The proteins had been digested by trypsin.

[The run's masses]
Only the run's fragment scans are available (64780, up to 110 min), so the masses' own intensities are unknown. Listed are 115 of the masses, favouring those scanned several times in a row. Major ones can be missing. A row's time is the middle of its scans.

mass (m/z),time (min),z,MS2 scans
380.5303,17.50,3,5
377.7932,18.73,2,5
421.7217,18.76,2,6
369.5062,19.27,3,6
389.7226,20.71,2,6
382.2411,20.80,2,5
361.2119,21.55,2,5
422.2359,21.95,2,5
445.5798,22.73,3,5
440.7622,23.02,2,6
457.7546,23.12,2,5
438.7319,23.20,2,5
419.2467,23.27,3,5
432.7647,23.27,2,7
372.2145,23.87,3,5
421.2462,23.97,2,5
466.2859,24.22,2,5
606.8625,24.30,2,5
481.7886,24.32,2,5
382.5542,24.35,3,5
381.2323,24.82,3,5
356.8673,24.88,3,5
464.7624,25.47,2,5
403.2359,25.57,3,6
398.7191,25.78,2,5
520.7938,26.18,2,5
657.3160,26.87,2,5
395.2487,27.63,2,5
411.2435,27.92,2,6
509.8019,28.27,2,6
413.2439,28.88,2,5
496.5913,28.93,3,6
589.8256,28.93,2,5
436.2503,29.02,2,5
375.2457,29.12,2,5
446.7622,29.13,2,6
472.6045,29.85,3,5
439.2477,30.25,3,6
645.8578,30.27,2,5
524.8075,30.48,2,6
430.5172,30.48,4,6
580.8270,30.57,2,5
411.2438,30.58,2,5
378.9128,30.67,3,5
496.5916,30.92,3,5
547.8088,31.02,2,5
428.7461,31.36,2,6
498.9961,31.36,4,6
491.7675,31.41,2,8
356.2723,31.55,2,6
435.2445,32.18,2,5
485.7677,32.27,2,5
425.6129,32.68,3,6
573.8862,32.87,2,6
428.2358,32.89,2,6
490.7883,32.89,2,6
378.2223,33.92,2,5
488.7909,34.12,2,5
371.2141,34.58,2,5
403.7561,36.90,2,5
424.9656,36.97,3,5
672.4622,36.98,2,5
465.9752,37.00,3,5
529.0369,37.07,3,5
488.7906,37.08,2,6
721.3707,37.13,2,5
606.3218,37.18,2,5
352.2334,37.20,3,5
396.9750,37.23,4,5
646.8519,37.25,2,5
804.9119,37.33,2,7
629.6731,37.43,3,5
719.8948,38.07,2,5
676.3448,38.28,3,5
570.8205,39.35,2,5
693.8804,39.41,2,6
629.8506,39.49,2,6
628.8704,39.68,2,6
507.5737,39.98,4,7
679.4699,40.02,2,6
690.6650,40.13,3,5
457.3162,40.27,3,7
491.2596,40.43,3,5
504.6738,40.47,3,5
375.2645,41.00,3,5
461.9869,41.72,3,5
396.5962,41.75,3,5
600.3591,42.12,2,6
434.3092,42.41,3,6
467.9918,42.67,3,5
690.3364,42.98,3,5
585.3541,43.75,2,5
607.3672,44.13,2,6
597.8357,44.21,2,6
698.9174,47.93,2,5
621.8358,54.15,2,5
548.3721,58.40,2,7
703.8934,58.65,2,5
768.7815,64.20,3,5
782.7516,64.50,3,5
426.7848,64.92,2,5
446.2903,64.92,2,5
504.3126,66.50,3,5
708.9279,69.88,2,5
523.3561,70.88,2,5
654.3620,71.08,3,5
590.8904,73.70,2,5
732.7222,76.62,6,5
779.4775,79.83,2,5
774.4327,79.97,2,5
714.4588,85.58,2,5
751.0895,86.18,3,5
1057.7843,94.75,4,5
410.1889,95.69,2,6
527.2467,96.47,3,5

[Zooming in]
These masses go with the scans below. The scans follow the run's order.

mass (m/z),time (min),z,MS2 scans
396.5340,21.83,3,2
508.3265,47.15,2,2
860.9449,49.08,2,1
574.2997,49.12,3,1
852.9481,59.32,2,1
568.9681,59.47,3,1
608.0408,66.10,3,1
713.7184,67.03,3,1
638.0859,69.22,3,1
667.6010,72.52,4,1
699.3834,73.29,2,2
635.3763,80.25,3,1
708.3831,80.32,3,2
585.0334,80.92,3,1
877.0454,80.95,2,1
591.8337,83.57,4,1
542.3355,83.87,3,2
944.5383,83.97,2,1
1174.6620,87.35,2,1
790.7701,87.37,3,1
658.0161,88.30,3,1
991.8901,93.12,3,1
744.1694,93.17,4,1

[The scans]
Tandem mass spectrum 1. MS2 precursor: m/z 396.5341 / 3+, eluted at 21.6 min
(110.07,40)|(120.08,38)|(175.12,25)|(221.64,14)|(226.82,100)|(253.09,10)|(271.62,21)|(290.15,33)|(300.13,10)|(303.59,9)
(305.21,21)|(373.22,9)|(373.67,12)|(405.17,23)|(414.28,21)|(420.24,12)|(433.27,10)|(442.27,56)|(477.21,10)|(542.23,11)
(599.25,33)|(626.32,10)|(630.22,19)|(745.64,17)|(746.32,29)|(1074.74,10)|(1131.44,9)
Peak labels: 442.27 b1 | 110.07 Imm-H | 120.08 Imm-F | 290.15 y2 | 599.25 y5 | 746.32 y6 | 175.12 y1 | 405.17 y3 | 414.28 a1 | 305.21 cleaved tag | 271.62 y4^2 | 221.64 b1^2 | 373.67 y6^2 | 542.23 y4 | 253.09 internal-HD | 300.13 y5^2
Top candidate: (tmtpro)-HFGHDDR - firm, 99%

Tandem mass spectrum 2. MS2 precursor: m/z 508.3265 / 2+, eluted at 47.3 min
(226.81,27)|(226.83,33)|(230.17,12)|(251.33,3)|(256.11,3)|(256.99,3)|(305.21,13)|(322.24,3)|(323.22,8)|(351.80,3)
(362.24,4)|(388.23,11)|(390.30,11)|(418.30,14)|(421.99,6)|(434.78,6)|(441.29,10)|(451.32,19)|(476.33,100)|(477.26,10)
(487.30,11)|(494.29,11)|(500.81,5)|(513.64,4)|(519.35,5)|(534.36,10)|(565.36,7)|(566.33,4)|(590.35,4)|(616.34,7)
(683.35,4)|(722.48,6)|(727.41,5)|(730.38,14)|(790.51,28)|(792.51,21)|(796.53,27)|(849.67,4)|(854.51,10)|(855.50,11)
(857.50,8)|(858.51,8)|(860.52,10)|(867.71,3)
Peak labels: -
Top candidate: no confident match

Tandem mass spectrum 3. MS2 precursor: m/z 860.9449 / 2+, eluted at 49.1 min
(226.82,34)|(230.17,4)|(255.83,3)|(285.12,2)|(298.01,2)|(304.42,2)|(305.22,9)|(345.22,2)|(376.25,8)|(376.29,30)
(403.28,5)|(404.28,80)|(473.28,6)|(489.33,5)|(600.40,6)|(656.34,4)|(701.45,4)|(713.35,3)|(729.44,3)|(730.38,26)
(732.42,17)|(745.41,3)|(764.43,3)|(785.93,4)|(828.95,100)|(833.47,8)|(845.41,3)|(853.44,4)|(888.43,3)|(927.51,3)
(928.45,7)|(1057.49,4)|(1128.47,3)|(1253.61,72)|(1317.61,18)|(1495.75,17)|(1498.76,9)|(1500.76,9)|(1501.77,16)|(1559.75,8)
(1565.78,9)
Peak labels: 828.95 precursor-64^2 | 404.28 b1 | 1253.61 y11-64 | 376.29 a1 | 730.38 y6 | 1317.61 y11 | 305.22 cleaved tag | 928.45 y8-64 | 600.40 b3 | 473.28 y4 | 1057.49 y9-64 | 701.45 a4 | 927.51 b6-64 | 729.44 b4 | 713.35 y6-17 | 845.41 y7 | 345.22 y3
Top candidate: (tmtpro)-VPVEM(ox)DQEQIGR - firm, 99%

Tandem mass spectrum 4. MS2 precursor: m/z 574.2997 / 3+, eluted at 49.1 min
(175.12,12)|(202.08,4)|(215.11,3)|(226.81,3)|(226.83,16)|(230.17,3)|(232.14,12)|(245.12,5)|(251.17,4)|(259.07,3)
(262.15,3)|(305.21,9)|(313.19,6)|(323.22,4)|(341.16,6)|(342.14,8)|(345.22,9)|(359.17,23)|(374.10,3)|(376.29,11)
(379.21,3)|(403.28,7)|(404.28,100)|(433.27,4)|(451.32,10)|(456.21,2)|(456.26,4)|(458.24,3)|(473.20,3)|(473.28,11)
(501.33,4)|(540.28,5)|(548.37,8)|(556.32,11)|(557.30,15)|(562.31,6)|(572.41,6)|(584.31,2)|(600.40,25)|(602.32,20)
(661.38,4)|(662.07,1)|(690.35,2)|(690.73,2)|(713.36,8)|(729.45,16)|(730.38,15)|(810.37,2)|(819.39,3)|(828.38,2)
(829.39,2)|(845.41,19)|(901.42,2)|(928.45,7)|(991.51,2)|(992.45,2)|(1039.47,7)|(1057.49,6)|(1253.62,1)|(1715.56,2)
The same neutral mass as scan 3, at another charge and at about the same time. Shared peaks include that scan's b1, b3, b4, y3, y4, y6 and y7.
Peak labels: 404.28 b1 | 600.40 b3 | 602.32 y5 | 845.41 y7 | 729.45 b4 | 730.38 y6 | 232.14 y2 | 175.12 y1 | 376.29 a1 | 473.28 y4 | 305.21 cleaved tag | 345.22 y3 | 713.36 y6-17 | 928.45 y8-64 | 572.41 a3 | 1057.49 y9-64 | 501.33 b2 | 456.26 y4-17 | 215.11 y2-17 | 473.20 internal-PVEM(ox) | 584.31 y5-18 | 991.51 b6 | 992.45 y8 | 828.38 y7-17 | 1253.62 y11-64
Top candidate: (tmtpro)-VPVEM(ox)DQEQIGR - firm, 99%

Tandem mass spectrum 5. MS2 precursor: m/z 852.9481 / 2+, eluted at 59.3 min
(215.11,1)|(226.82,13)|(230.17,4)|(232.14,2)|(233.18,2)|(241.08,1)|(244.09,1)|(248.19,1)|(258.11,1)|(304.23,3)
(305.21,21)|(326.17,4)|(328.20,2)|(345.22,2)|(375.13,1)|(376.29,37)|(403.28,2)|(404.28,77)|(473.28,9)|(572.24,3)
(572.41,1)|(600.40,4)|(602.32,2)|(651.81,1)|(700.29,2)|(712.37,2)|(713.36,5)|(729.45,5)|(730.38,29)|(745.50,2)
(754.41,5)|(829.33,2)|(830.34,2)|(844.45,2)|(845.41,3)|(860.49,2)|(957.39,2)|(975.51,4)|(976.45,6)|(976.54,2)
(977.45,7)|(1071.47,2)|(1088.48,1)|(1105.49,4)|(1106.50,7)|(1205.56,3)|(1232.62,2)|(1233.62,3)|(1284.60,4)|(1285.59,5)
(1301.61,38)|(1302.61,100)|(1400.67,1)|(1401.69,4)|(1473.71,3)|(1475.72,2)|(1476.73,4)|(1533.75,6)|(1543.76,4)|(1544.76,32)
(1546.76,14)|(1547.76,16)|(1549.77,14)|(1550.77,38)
Relative to scan 3, the neutral mass is about 15.99 Da lighter. Shared peaks include that scan's b1, b3, b4, y3, y4, y6 and y7. Moved by the same mass: scan 3's y11 to 1301.61.
Peak labels: 404.28 b1 | 1301.61 y11 | 376.29 a1 | 730.38 y6 | 305.21 cleaved tag | 473.28 y4 | 977.45 y8 isotope | 976.45 y8 | 713.36 y6-17 | 729.45 b4 | 975.51 b6 | 1105.49 y9 | 600.40 b3 | 326.17 internal-PVE | 845.41 y7 | 572.24 internal-PVEMD | 1233.62 b8 isotope | 602.32 y5 | 700.29 internal-PVEMDQ | 345.22 y3 | 712.37 y6-18 | 232.14 y2 | 1232.62 b8 | 860.49 b5 | 328.20 y3-17 | 258.11 internal-QE | 215.11 y2-17 | 375.13 internal-MDQ | 572.41 a3 | 244.09 internal-DQ
Top candidate: (tmtpro)-VPVEMDQEQIGR - firm, 99%

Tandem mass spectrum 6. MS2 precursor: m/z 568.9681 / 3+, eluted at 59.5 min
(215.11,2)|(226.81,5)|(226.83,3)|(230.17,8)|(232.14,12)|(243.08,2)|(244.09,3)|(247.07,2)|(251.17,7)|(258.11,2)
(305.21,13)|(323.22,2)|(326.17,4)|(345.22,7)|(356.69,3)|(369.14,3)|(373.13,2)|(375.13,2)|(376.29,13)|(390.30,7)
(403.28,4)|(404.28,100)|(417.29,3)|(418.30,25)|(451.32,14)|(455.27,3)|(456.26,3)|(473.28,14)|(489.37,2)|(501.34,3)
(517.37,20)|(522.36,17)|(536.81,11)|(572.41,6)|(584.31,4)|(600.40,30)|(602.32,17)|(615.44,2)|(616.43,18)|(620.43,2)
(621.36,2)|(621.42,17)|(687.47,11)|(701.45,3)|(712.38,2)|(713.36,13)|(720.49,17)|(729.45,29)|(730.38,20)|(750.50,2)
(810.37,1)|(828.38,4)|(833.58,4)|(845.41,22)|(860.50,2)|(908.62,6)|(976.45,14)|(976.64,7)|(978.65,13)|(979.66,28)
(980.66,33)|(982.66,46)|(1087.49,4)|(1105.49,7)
Same neutral mass as scan 5, at another charge and at about the same time. Shared peaks include that scan's y2, y3, y4, y5, y6, y7, y8 and y9.
Peak labels: 404.28 b1 | 600.40 b3 | 729.45 b4 | 845.41 y7 | 730.38 y6 | 602.32 y5 | 473.28 y4 | 976.45 y8 | 376.29 a1 | 305.21 cleaved tag | 713.36 y6-17 | 232.14 y2 | 345.22 y3 | 1105.49 y9 | 572.41 a3 | 584.31 y5-18 | 326.17 internal-PVE | 1087.49 y9-18 | 828.38 y7-17 | 456.26 y4-17 | 356.69 y6-18^2 | 501.34 b2 | 701.45 a4 | 244.09 internal-DQ | 455.27 y4-18 | 258.11 internal-QE | 373.13 internal-DQE | 247.07 internal-MD | 375.13 internal-MDQ | 215.11 y2-17 | 712.38 y6-18
Top candidate: (tmtpro)-VPVEMDQEQIGR - firm, 99%

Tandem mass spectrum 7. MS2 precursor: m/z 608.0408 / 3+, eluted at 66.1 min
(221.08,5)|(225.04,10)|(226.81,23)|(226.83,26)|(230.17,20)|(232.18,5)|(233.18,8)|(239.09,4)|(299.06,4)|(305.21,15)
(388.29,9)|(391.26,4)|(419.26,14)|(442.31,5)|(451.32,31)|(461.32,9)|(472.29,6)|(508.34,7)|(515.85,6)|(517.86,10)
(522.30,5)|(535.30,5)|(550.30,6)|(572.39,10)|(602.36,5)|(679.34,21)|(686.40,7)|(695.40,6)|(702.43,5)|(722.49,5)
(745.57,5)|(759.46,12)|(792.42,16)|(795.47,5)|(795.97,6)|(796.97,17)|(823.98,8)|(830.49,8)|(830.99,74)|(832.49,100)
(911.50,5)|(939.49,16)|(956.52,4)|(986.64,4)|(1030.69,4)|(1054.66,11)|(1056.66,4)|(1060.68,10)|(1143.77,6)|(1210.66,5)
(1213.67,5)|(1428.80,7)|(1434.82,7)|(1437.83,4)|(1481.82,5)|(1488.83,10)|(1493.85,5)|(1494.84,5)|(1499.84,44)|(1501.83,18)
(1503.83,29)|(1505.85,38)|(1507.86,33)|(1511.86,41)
Peak labels: 451.32 y1 | 679.34 b3 | 792.42 b4 | 939.49 b5 | 305.21 cleaved tag | 419.26 b1 | 572.39 y4^2 | 686.40 b6^2 | 515.85 y3^2 | 1143.77 y4 | 550.30 b2 | 702.43 y6^2 | 442.31 y2^2 | 522.30 a2 | 602.36 precursor-17^3 | 911.50 a5 | 1030.69 y3 | 391.26 a1
Top candidate: (tmtpro)-NMELFK(tmtpro)K(tmtpro) - firm, 99%

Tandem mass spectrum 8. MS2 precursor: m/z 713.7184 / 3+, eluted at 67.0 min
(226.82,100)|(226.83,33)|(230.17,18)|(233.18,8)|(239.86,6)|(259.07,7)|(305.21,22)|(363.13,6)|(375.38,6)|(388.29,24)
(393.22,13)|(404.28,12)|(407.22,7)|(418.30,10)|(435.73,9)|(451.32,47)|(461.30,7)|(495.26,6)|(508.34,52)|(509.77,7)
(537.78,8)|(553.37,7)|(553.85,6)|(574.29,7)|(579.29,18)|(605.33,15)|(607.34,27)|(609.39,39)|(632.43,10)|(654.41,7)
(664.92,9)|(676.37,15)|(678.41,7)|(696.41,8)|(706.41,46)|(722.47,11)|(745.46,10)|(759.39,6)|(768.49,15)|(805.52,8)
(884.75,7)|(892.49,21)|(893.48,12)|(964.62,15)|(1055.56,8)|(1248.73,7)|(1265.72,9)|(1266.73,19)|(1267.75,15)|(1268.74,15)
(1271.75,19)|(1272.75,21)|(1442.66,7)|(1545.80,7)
Peak labels: 508.34 y2 | 451.32 y1 | 706.41 b4 | 609.39 y3 | 607.34 b3 | 305.21 cleaved tag | 892.49 b5 | 722.47 y4 | 1055.56 b6 | 678.41 a4 | 363.13 internal-SQM(ox)
Top candidate: (tmtpro)-NSTVWYSQM(ox)LTGK(tmtpro) - firm, 99%

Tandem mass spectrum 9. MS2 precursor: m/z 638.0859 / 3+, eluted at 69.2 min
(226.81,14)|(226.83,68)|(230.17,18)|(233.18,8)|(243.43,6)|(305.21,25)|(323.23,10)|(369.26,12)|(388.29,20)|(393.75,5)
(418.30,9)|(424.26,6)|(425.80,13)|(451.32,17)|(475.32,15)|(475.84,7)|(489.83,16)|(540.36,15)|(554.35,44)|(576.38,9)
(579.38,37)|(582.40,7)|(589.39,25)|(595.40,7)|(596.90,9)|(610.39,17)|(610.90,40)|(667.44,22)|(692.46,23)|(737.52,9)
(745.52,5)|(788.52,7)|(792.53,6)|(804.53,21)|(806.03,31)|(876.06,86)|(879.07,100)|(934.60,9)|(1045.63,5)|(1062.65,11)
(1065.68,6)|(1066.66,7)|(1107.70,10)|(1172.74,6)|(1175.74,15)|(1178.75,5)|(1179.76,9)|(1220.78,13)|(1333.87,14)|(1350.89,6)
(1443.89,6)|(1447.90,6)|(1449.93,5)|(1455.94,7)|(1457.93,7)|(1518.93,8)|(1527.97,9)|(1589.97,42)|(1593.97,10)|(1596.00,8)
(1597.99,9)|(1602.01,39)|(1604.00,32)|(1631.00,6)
Peak labels: 554.35 b4^2 | 610.90 b5^2 | 579.38 y2 | 305.21 cleaved tag | 692.46 y3 | 667.44 b6^2 | 489.83 b3^2 | 1175.74 y7 | 1333.87 b6 | 1220.78 b5 | 425.80 b2^2 | 369.26 b1^2 | 1062.65 y6 | 1107.70 b4 | 934.60 y5 | 737.52 b1 | 788.52 y4-17 | 1045.63 y6-17
Top candidate: (tmtpro)-K(tmtpro)IQELLK(tmtpro)Q - firm, 99%

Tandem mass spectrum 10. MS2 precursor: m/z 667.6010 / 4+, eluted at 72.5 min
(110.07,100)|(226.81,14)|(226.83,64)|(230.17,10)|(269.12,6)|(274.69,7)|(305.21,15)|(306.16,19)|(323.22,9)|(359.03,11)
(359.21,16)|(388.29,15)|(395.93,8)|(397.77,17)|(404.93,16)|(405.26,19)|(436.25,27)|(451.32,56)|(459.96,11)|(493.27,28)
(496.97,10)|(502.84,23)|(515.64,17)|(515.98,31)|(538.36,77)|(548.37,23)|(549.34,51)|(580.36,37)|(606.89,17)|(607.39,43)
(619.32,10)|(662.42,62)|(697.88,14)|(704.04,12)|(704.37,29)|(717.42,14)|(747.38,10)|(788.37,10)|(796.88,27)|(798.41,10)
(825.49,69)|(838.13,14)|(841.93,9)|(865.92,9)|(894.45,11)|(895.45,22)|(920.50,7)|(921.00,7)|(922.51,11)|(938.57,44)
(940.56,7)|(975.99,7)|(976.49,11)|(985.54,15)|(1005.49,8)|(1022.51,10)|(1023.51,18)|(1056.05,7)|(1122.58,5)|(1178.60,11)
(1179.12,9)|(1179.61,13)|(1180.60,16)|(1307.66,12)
Peak labels: 110.07 Imm-H | 825.49 b4 | 662.42 b3 | 451.32 y1 | 549.34 b2 | 938.57 b5 | 580.36 y2 | 493.27 y6^2 | 796.88 y12^2 | 436.25 b1 | 359.21 y3^2 | 985.54 y6 | 305.21 cleaved tag | 717.42 y3 | 697.88 b9^2 | 976.49 b15^2 isotope | 798.41 b11^2 | 788.37 y12-17^2 | 841.93 b12^2 | 975.99 b15^2 | 269.12 internal-PGN
Top candidate: (tmtpro)-MIIYLHGFDSNSPGNHEK(tmtpro) - firm, 99%

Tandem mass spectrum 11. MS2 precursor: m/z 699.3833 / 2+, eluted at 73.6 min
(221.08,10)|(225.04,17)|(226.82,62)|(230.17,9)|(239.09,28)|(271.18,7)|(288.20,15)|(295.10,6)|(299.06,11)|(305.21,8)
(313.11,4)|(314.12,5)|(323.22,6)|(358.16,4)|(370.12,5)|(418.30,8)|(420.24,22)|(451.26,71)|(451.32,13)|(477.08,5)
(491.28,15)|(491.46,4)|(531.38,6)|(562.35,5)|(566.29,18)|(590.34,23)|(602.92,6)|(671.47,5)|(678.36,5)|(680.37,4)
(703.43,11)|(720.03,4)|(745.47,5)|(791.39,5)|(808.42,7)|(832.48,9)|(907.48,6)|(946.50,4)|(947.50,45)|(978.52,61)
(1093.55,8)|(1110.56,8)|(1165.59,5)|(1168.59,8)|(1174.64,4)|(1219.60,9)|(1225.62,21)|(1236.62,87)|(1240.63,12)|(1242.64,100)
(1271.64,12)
Peak labels: 451.26 y3 | 978.52 y8 | 947.50 b6 | 590.34 b3 | 420.24 b1 | 566.29 y4 | 288.20 y2 | 491.28 b2 | 703.43 b4 | 832.48 b5 | 1110.56 b7 | 305.21 cleaved tag | 808.42 y6 | 271.18 y2-17 | 907.48 y7 | 562.35 a3 | 791.39 y6-17 | 358.16 internal-LED
Top candidate: (tmtpro)-DAVLEDYLR - firm, 99%

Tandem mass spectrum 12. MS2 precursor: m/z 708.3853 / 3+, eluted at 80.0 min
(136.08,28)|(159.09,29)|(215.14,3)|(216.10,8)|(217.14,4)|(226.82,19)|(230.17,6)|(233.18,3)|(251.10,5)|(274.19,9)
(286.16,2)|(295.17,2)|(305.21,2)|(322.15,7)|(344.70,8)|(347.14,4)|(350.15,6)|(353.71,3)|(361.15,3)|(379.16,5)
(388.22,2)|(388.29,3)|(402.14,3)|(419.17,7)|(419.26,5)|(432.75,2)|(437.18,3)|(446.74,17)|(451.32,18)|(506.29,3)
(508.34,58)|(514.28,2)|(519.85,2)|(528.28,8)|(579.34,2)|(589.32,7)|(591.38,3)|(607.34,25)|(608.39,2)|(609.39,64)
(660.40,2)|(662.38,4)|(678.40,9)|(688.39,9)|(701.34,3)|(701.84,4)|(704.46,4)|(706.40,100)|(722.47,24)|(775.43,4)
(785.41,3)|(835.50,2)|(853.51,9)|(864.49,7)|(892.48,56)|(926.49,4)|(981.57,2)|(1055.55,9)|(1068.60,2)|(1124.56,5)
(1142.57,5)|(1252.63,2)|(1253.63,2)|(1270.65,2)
Compared with scan 8, this peptide measures about 16.00 Da lighter. Shared peaks include scan 8's b3, b4, b5, b6, y1, y2, y3 and y4.
Peak labels: 706.40 b4 | 609.39 y3 | 508.34 y2 | 892.48 b5 | 159.09 Imm-W | 136.08 Imm-Y | 607.34 b3 | 722.47 y4 | 451.32 y1 | 688.39 b4-18 | 1055.55 b6 | 678.40 a4 | 853.51 y5 | 216.10 internal-SQ | 589.32 b3-18 | 419.17 internal-WYS-18 | 322.15 internal-WY-28 | 864.49 a5 | 350.15 internal-WY | 1142.57 b7 | 419.26 b1 | 251.10 internal-YS | 1124.56 b7-18 | 379.16 internal-YSQ | 704.46 y4-18 | 347.14 internal-SQM | 506.29 b2 | 361.15 internal-YSQ-18 | 215.14 internal-LT | 437.18 internal-WYS | 591.38 y3-18 | 305.21 cleaved tag | 286.16 internal-VW | 579.34 a3 | 1068.60 y7 | 1253.63 b8-18 isotope | 981.57 y6 | 835.50 y5-18 | 1252.63 b8-18
Top candidate: (tmtpro)-NSTVWYSQMLTGK(tmtpro) - firm, 99%

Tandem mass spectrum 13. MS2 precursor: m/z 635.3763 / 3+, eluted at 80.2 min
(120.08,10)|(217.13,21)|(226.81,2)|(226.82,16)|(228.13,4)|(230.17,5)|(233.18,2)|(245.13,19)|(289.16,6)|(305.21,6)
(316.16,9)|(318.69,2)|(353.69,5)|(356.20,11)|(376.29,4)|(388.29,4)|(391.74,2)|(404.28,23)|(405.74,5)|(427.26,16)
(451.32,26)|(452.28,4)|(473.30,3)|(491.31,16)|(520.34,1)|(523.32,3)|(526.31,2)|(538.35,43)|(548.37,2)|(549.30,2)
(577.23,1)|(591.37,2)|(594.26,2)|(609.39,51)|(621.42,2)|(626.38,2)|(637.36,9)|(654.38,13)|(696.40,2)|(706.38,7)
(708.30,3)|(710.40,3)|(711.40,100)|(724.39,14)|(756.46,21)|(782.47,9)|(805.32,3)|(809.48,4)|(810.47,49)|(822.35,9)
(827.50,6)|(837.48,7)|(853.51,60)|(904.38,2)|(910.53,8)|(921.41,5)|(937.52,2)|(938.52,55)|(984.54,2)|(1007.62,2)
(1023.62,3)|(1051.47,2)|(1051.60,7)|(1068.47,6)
Peak labels: 711.40 b4 | 853.51 y5 | 938.52 b6 | 609.39 y3 | 810.47 b5 | 538.35 y2 | 451.32 y1 | 404.28 b1 | 756.46 y4 | 217.13 internal-PF-28 | 245.13 internal-PF | 427.26 y5^2 | 491.31 b2 | 654.38 b3 | 120.08 Imm-F | 782.47 a5 | 316.16 internal-PFA | 910.53 a6 | 1051.60 b7 | 305.21 cleaved tag | 376.29 a1 | 228.13 internal-VQ | 1023.62 a7 | 473.30 b2-18 | 626.38 a3 | 591.37 y3-18 | 520.34 y2-18
Top candidate: (tmtpro)-VSYGVQIPFASK(tmtpro) - firm, 99%

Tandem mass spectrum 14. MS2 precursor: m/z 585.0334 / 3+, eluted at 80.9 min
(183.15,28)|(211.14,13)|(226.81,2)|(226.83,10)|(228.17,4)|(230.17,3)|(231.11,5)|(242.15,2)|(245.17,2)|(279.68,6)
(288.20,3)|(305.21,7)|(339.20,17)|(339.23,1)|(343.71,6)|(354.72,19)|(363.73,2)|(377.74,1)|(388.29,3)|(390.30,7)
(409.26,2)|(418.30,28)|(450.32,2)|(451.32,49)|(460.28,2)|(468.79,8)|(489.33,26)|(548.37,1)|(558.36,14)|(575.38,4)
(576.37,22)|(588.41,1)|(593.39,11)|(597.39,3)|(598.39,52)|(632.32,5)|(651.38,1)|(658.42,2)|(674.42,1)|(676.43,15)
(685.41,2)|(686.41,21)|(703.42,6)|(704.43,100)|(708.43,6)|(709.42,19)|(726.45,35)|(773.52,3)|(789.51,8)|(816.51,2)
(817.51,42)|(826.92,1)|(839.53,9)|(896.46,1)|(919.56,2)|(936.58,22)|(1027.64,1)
Peak labels: 704.43 b4 | 598.39 y2 | 451.32 y1 | 817.51 b5 | 726.45 y3 | 418.30 b1 | 183.15 internal-IP-28 | 489.33 b2 | 936.58 y5 | 576.37 b3 | 686.41 b4-18 | 709.42 y3-17 | 339.20 internal-QIP | 676.43 a4 | 558.36 b3-18 | 211.14 internal-IP | 839.53 y4 | 789.51 a5 | 468.79 y5^2 | 305.21 cleaved tag | 390.30 a1 | 708.43 y3-18 | 242.15 internal-QI | 363.73 y3^2 | 460.28 y5-17^2 | 919.56 y5-17 | 1027.64 b7 | 548.37 a3
Top candidate: (tmtpro)-IASQIPIQFK(tmtpro) - fair, 65%; (tmtpro)-IASQIPLQFK(tmtpro) - speculative, 35%
The I/L forms fit the peaks equally well.

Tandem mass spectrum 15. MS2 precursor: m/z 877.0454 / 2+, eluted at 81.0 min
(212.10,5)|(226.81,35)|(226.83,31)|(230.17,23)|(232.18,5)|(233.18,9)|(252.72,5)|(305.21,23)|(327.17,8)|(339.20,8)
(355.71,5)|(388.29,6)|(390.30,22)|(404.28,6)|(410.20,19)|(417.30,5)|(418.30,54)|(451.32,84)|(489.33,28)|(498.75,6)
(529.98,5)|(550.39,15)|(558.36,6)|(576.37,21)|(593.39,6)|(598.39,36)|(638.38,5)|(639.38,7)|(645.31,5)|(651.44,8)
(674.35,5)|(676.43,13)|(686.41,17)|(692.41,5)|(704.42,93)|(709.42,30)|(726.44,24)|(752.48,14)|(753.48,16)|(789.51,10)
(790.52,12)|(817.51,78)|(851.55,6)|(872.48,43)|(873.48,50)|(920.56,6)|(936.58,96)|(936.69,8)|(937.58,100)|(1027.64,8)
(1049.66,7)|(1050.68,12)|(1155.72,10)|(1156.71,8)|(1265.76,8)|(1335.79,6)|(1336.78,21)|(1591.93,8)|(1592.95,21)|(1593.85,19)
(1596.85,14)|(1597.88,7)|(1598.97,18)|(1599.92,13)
Peak labels: 937.58 y5 isotope | 936.58 y5 | 704.42 b4 | 451.32 y1 | 817.51 b5 | 418.30 b1 | 598.39 y2 | 709.42 y3-17 | 489.33 b2 | 726.44 y3 | 305.21 cleaved tag | 390.30 a1 | 576.37 b3 | 686.41 b4-18 | 676.43 a4 | 789.51 a5 | 339.20 internal-QIP | 1027.64 b7 | 1049.66 y6 | 1335.79 y9 | 558.36 b3-18
Top candidate: (tmtpro)-IASQIPIQFK(tmtpro) - fair, 65%; (tmtpro)-IASQIPLQFK(tmtpro) - speculative, 35%
The I/L forms fit the peaks equally well.
Likely also present: (tmtpro)-VSFAYPTQTVYSQVTTVK(tmtpro) (3+, m/z 876.49): 550.39 y2 | 638.38 b3 | 651.44 y3 | 752.48 y4 | 851.55 y5 | 872.48 b5

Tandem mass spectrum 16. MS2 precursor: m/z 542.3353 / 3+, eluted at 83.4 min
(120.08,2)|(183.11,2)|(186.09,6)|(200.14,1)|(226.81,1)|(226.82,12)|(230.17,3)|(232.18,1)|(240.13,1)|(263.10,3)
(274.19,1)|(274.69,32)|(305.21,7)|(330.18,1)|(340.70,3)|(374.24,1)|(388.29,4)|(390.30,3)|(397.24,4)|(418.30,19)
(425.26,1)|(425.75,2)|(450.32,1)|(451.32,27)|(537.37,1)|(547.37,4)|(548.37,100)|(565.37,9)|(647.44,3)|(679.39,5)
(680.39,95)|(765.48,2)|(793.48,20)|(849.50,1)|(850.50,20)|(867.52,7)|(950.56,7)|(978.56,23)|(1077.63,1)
Peak labels: 548.37 y2 | 680.39 b3 | 274.69 y2^2 | 451.32 y1 | 978.56 b6 | 850.50 b5 | 793.48 b4 | 418.30 b1 | 565.37 b2 | 305.21 cleaved tag | 950.56 a6 | 186.09 internal-GQ | 647.44 y3 | 390.30 a1 | 263.10 internal-FD | 765.48 a4 | 120.08 Imm-F | 1077.63 b7 | 537.37 a2
Top candidate: (tmtpro)-LFDLGQVPK(tmtpro) - firm, 99%

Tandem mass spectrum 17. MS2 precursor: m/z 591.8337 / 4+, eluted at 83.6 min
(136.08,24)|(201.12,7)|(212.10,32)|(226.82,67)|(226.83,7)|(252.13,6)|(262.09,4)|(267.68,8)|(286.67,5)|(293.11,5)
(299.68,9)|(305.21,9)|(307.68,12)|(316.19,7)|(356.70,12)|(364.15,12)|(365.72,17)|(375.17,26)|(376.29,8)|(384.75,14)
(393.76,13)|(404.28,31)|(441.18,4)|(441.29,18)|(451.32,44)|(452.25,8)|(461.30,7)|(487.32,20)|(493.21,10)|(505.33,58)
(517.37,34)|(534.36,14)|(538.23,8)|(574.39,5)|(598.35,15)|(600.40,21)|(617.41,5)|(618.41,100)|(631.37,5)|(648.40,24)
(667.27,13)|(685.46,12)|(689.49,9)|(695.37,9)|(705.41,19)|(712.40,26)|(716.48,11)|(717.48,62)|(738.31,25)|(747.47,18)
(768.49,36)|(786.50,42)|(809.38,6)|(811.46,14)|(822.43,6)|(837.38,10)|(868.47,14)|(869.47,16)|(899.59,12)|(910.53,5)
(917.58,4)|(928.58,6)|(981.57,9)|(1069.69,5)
Peak labels: 618.41 b3 | 717.48 b4 | 505.33 b2 | 451.32 y1 | 212.10 internal-PN | 404.28 b1 | 712.40 y3 | 375.17 internal-PNY | 738.31 internal-PNYYEA | 136.08 Imm-Y | 648.40 y3-64 | 600.40 b3-18 | 487.32 b2-18 | 747.47 y4-64 | 598.35 y2 | 811.46 y4 | 534.36 y2-64 | 667.27 internal-PNYYE | 364.15 internal-YEA | 356.70 y3^2 | 299.68 y2^2 | 981.57 y6 | 305.21 cleaved tag | 695.37 y3-17 | 689.49 a4 | 376.29 a1 | 538.23 internal-PNYY | 267.68 y2-64^2 | 928.58 b6 | 293.11 internal-YE | 910.53 y5 | 441.18 internal-NYY | 262.09 internal-NM(ox)
Top candidate: (tmtpro)-VTLVPNYYEAVVNM(ox)K(tmtpro) - firm, 99%

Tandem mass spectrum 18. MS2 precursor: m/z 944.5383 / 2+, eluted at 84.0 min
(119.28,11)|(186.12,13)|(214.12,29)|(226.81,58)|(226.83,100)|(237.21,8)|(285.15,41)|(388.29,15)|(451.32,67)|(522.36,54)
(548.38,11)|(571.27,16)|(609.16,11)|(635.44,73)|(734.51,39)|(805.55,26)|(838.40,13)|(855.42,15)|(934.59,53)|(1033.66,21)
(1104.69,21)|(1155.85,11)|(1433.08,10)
Peak labels: 635.44 y3 | 451.32 y1 | 522.36 y2 | 934.59 y6 | 285.15 b3 | 734.51 y4 | 214.12 b2 | 805.55 y5 | 1104.69 y8 | 1033.66 y7 | 855.42 b8 | 838.40 b8-17 | 186.12 a2
Top candidate: NVALEEQAVEAVLAK(tmtpro) - firm, 99%

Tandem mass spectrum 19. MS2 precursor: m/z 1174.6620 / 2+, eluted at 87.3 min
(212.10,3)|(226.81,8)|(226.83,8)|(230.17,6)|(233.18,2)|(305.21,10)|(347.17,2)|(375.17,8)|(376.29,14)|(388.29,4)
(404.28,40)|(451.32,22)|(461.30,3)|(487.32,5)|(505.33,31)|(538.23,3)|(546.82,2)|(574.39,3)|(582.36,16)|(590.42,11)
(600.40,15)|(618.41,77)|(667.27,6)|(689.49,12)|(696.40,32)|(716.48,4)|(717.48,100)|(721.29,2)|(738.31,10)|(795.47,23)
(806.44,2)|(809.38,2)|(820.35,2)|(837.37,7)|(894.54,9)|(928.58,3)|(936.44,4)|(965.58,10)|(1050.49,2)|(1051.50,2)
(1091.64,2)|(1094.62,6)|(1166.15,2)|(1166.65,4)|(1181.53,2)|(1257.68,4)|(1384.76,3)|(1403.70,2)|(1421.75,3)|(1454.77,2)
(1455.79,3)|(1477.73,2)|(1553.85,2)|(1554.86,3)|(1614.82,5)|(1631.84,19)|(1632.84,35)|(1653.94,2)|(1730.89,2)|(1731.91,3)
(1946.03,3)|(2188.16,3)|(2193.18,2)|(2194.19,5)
Relative to scan 17, the neutral mass is about 16.00 Da lighter. Shared peaks include scan 17's b1, b2, b3, b4, b6 and y1. Moved by the same mass: that scan's y2 to 582.36, y3 to 696.40, y4 to 795.47, y5 to 894.54, y6 to 965.58.
Peak labels: 717.48 b4 | 618.41 b3 | 404.28 b1 | 1632.84 y11 isotope | 696.40 y3 | 505.33 b2 | 795.47 y4 | 451.32 y1 | 1631.84 y11 | 582.36 y2 | 600.40 b3-18 | 376.29 a1 | 689.49 a4 | 590.42 a3 | 738.31 internal-PNYYEA | 305.21 cleaved tag | 965.58 y6 | 894.54 y5 | 375.17 internal-PNY | 667.27 internal-PNYYE | 1094.62 y7 | 487.32 b2-18 | 1614.82 y11-17 | 1166.65 precursor-17^2 isotope | 1257.68 y8 | 928.58 b6 | 538.23 internal-PNYY | 212.10 internal-PN | 1455.79 b10 isotope | 1554.86 b11 isotope | 1166.15 precursor-17^2 | 1091.64 b7 | 1454.77 b10 | 1553.85 b11
Top candidate: (tmtpro)-VTLVPNYYEAVVNMK(tmtpro) - firm, 99%

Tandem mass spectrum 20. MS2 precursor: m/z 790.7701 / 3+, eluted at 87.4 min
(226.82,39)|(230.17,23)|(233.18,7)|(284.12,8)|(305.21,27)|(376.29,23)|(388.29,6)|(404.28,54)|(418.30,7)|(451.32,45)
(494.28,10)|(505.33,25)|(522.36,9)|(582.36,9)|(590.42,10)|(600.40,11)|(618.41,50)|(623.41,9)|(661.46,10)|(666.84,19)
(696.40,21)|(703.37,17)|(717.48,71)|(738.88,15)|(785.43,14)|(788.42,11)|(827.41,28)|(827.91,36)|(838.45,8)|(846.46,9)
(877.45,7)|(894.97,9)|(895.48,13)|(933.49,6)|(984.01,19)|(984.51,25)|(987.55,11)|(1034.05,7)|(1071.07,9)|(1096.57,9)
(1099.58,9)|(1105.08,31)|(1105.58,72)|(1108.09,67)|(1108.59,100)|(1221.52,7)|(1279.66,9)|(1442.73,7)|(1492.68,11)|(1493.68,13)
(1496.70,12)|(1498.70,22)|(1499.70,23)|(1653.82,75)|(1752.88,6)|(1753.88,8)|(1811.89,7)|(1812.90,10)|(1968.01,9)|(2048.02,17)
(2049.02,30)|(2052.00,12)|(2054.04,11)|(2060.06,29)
Peak labels: -
Top candidate: unknown

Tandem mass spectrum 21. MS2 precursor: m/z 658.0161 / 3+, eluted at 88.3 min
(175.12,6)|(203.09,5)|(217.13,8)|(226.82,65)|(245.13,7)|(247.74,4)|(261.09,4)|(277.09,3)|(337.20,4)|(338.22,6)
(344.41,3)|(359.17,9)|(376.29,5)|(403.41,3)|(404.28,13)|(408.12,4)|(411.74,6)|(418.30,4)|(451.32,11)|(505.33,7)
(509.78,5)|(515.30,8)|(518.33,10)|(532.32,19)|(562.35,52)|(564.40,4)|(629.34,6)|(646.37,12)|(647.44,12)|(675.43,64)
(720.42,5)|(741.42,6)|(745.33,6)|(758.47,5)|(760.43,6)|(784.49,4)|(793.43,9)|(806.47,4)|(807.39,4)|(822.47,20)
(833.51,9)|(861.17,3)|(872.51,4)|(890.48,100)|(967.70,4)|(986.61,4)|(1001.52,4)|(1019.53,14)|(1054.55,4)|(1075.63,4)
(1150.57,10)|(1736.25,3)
Peak labels: 890.48 y7 | 675.43 b4 | 562.35 b3 | 822.47 b5 | 532.32 y4 | 1019.53 y8 | 404.28 b1 | 647.44 a4 | 646.37 y5 | 1150.57 y9 | 793.43 y6 | 359.17 internal-PFN | 217.13 internal-PF-28 | 515.30 y4-17 | 505.33 b2 | 245.13 internal-PF | 629.34 y5-17 | 175.12 y1 | 376.29 a1 | 758.47 b5-64 | 408.12 internal-M(ox)ME | 1001.52 y8-18 | 261.09 internal-ME
Top candidate: (tmtpro)-VTGIM(ox)MEPFNPFLR - firm, 99%

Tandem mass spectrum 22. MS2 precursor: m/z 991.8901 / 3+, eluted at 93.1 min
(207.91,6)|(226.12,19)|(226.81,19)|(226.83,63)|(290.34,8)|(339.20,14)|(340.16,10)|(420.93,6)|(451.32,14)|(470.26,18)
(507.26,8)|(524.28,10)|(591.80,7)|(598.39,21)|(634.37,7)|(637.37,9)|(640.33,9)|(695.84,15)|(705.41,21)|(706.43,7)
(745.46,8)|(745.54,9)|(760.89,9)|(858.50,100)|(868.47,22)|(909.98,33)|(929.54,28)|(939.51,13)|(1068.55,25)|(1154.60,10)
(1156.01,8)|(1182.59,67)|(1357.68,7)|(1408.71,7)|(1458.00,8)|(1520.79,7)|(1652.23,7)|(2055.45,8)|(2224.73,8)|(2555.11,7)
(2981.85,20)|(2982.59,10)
Peak labels: 858.50 y4 | 1182.59 b8 | 929.54 y5 | 1068.55 b7 | 868.47 b5 | 705.41 b4 | 598.39 y2 | 226.12 internal-PQ | 339.20 internal-PQI | 451.32 y1 | 939.51 b6 | 1154.60 a8 | 524.28 internal-PQIAN | 340.16 internal-NPQ | 637.37 internal-PQIANL | 1520.79 b11 | 634.37 b3
Top candidate: (tmtpro)-ITDAYAENPQIANLLLAPYFK(tmtpro) - firm, 99%

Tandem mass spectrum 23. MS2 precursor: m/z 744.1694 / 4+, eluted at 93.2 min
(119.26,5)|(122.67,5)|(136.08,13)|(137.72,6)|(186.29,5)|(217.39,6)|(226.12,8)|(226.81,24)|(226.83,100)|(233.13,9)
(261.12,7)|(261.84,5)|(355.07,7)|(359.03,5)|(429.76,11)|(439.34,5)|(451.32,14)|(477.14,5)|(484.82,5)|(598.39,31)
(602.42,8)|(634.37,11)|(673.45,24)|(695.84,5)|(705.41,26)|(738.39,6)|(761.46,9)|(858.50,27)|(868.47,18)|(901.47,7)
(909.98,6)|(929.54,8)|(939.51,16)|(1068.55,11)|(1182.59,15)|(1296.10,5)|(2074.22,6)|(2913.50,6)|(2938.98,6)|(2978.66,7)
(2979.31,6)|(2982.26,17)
The same neutral mass as scan 22, in a different charge state and at about the same time. Shared peaks include that scan's b5, b6, b7, b8, y1, y2, y4 and y5.
Peak labels: 598.39 y2 | 858.50 y4 | 705.41 b4 | 868.47 b5 | 939.51 b6 | 1182.59 b8 | 451.32 y1 | 136.08 Imm-Y | 429.76 y4^2 | 1068.55 b7 | 634.37 b3 | 233.13 internal-PY-28 | 761.46 y3 | 929.54 y5 | 226.12 internal-PQ | 261.12 internal-PY
Top candidate: (tmtpro)-ITDAYAENPQIANLLLAPYFK(tmtpro) - firm, 99%

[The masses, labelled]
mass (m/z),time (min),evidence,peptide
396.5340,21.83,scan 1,(tmtpro)-HFGHDDR
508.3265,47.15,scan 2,no label
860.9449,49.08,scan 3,(tmtpro)-VPVEM(ox)DQEQIGR
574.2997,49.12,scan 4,(tmtpro)-VPVEM(ox)DQEQIGR
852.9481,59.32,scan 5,(tmtpro)-VPVEMDQEQIGR
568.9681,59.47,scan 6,(tmtpro)-VPVEMDQEQIGR
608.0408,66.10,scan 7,(tmtpro)-NMELFK(tmtpro)K(tmtpro)
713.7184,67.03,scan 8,(tmtpro)-NSTVWYSQM(ox)LTGK(tmtpro)
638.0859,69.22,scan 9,(tmtpro)-K(tmtpro)IQELLK(tmtpro)Q
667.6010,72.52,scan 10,(tmtpro)-MIIYLHGFDSNSPGNHEK(tmtpro)
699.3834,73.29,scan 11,(tmtpro)-DAVLEDYLR
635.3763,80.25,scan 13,(tmtpro)-VSYGVQIPFASK(tmtpro)
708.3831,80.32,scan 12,(tmtpro)-NSTVWYSQMLTGK(tmtpro)
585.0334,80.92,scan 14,(tmtpro)-IASQIPIQFK(tmtpro) (I or L uncertain)
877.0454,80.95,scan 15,(tmtpro)-IASQIPIQFK(tmtpro) (I or L uncertain)
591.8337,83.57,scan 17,(tmtpro)-VTLVPNYYEAVVNM(ox)K(tmtpro)
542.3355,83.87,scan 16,(tmtpro)-LFDLGQVPK(tmtpro)
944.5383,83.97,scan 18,NVALEEQAVEAVLAK(tmtpro)
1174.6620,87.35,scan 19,(tmtpro)-VTLVPNYYEAVVNMK(tmtpro)
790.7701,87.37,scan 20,no label
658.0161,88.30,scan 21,(tmtpro)-VTGIM(ox)MEPFNPFLR
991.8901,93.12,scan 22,(tmtpro)-ITDAYAENPQIANLLLAPYFK(tmtpro)
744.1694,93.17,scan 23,(tmtpro)-ITDAYAENPQIANLLLAPYFK(tmtpro)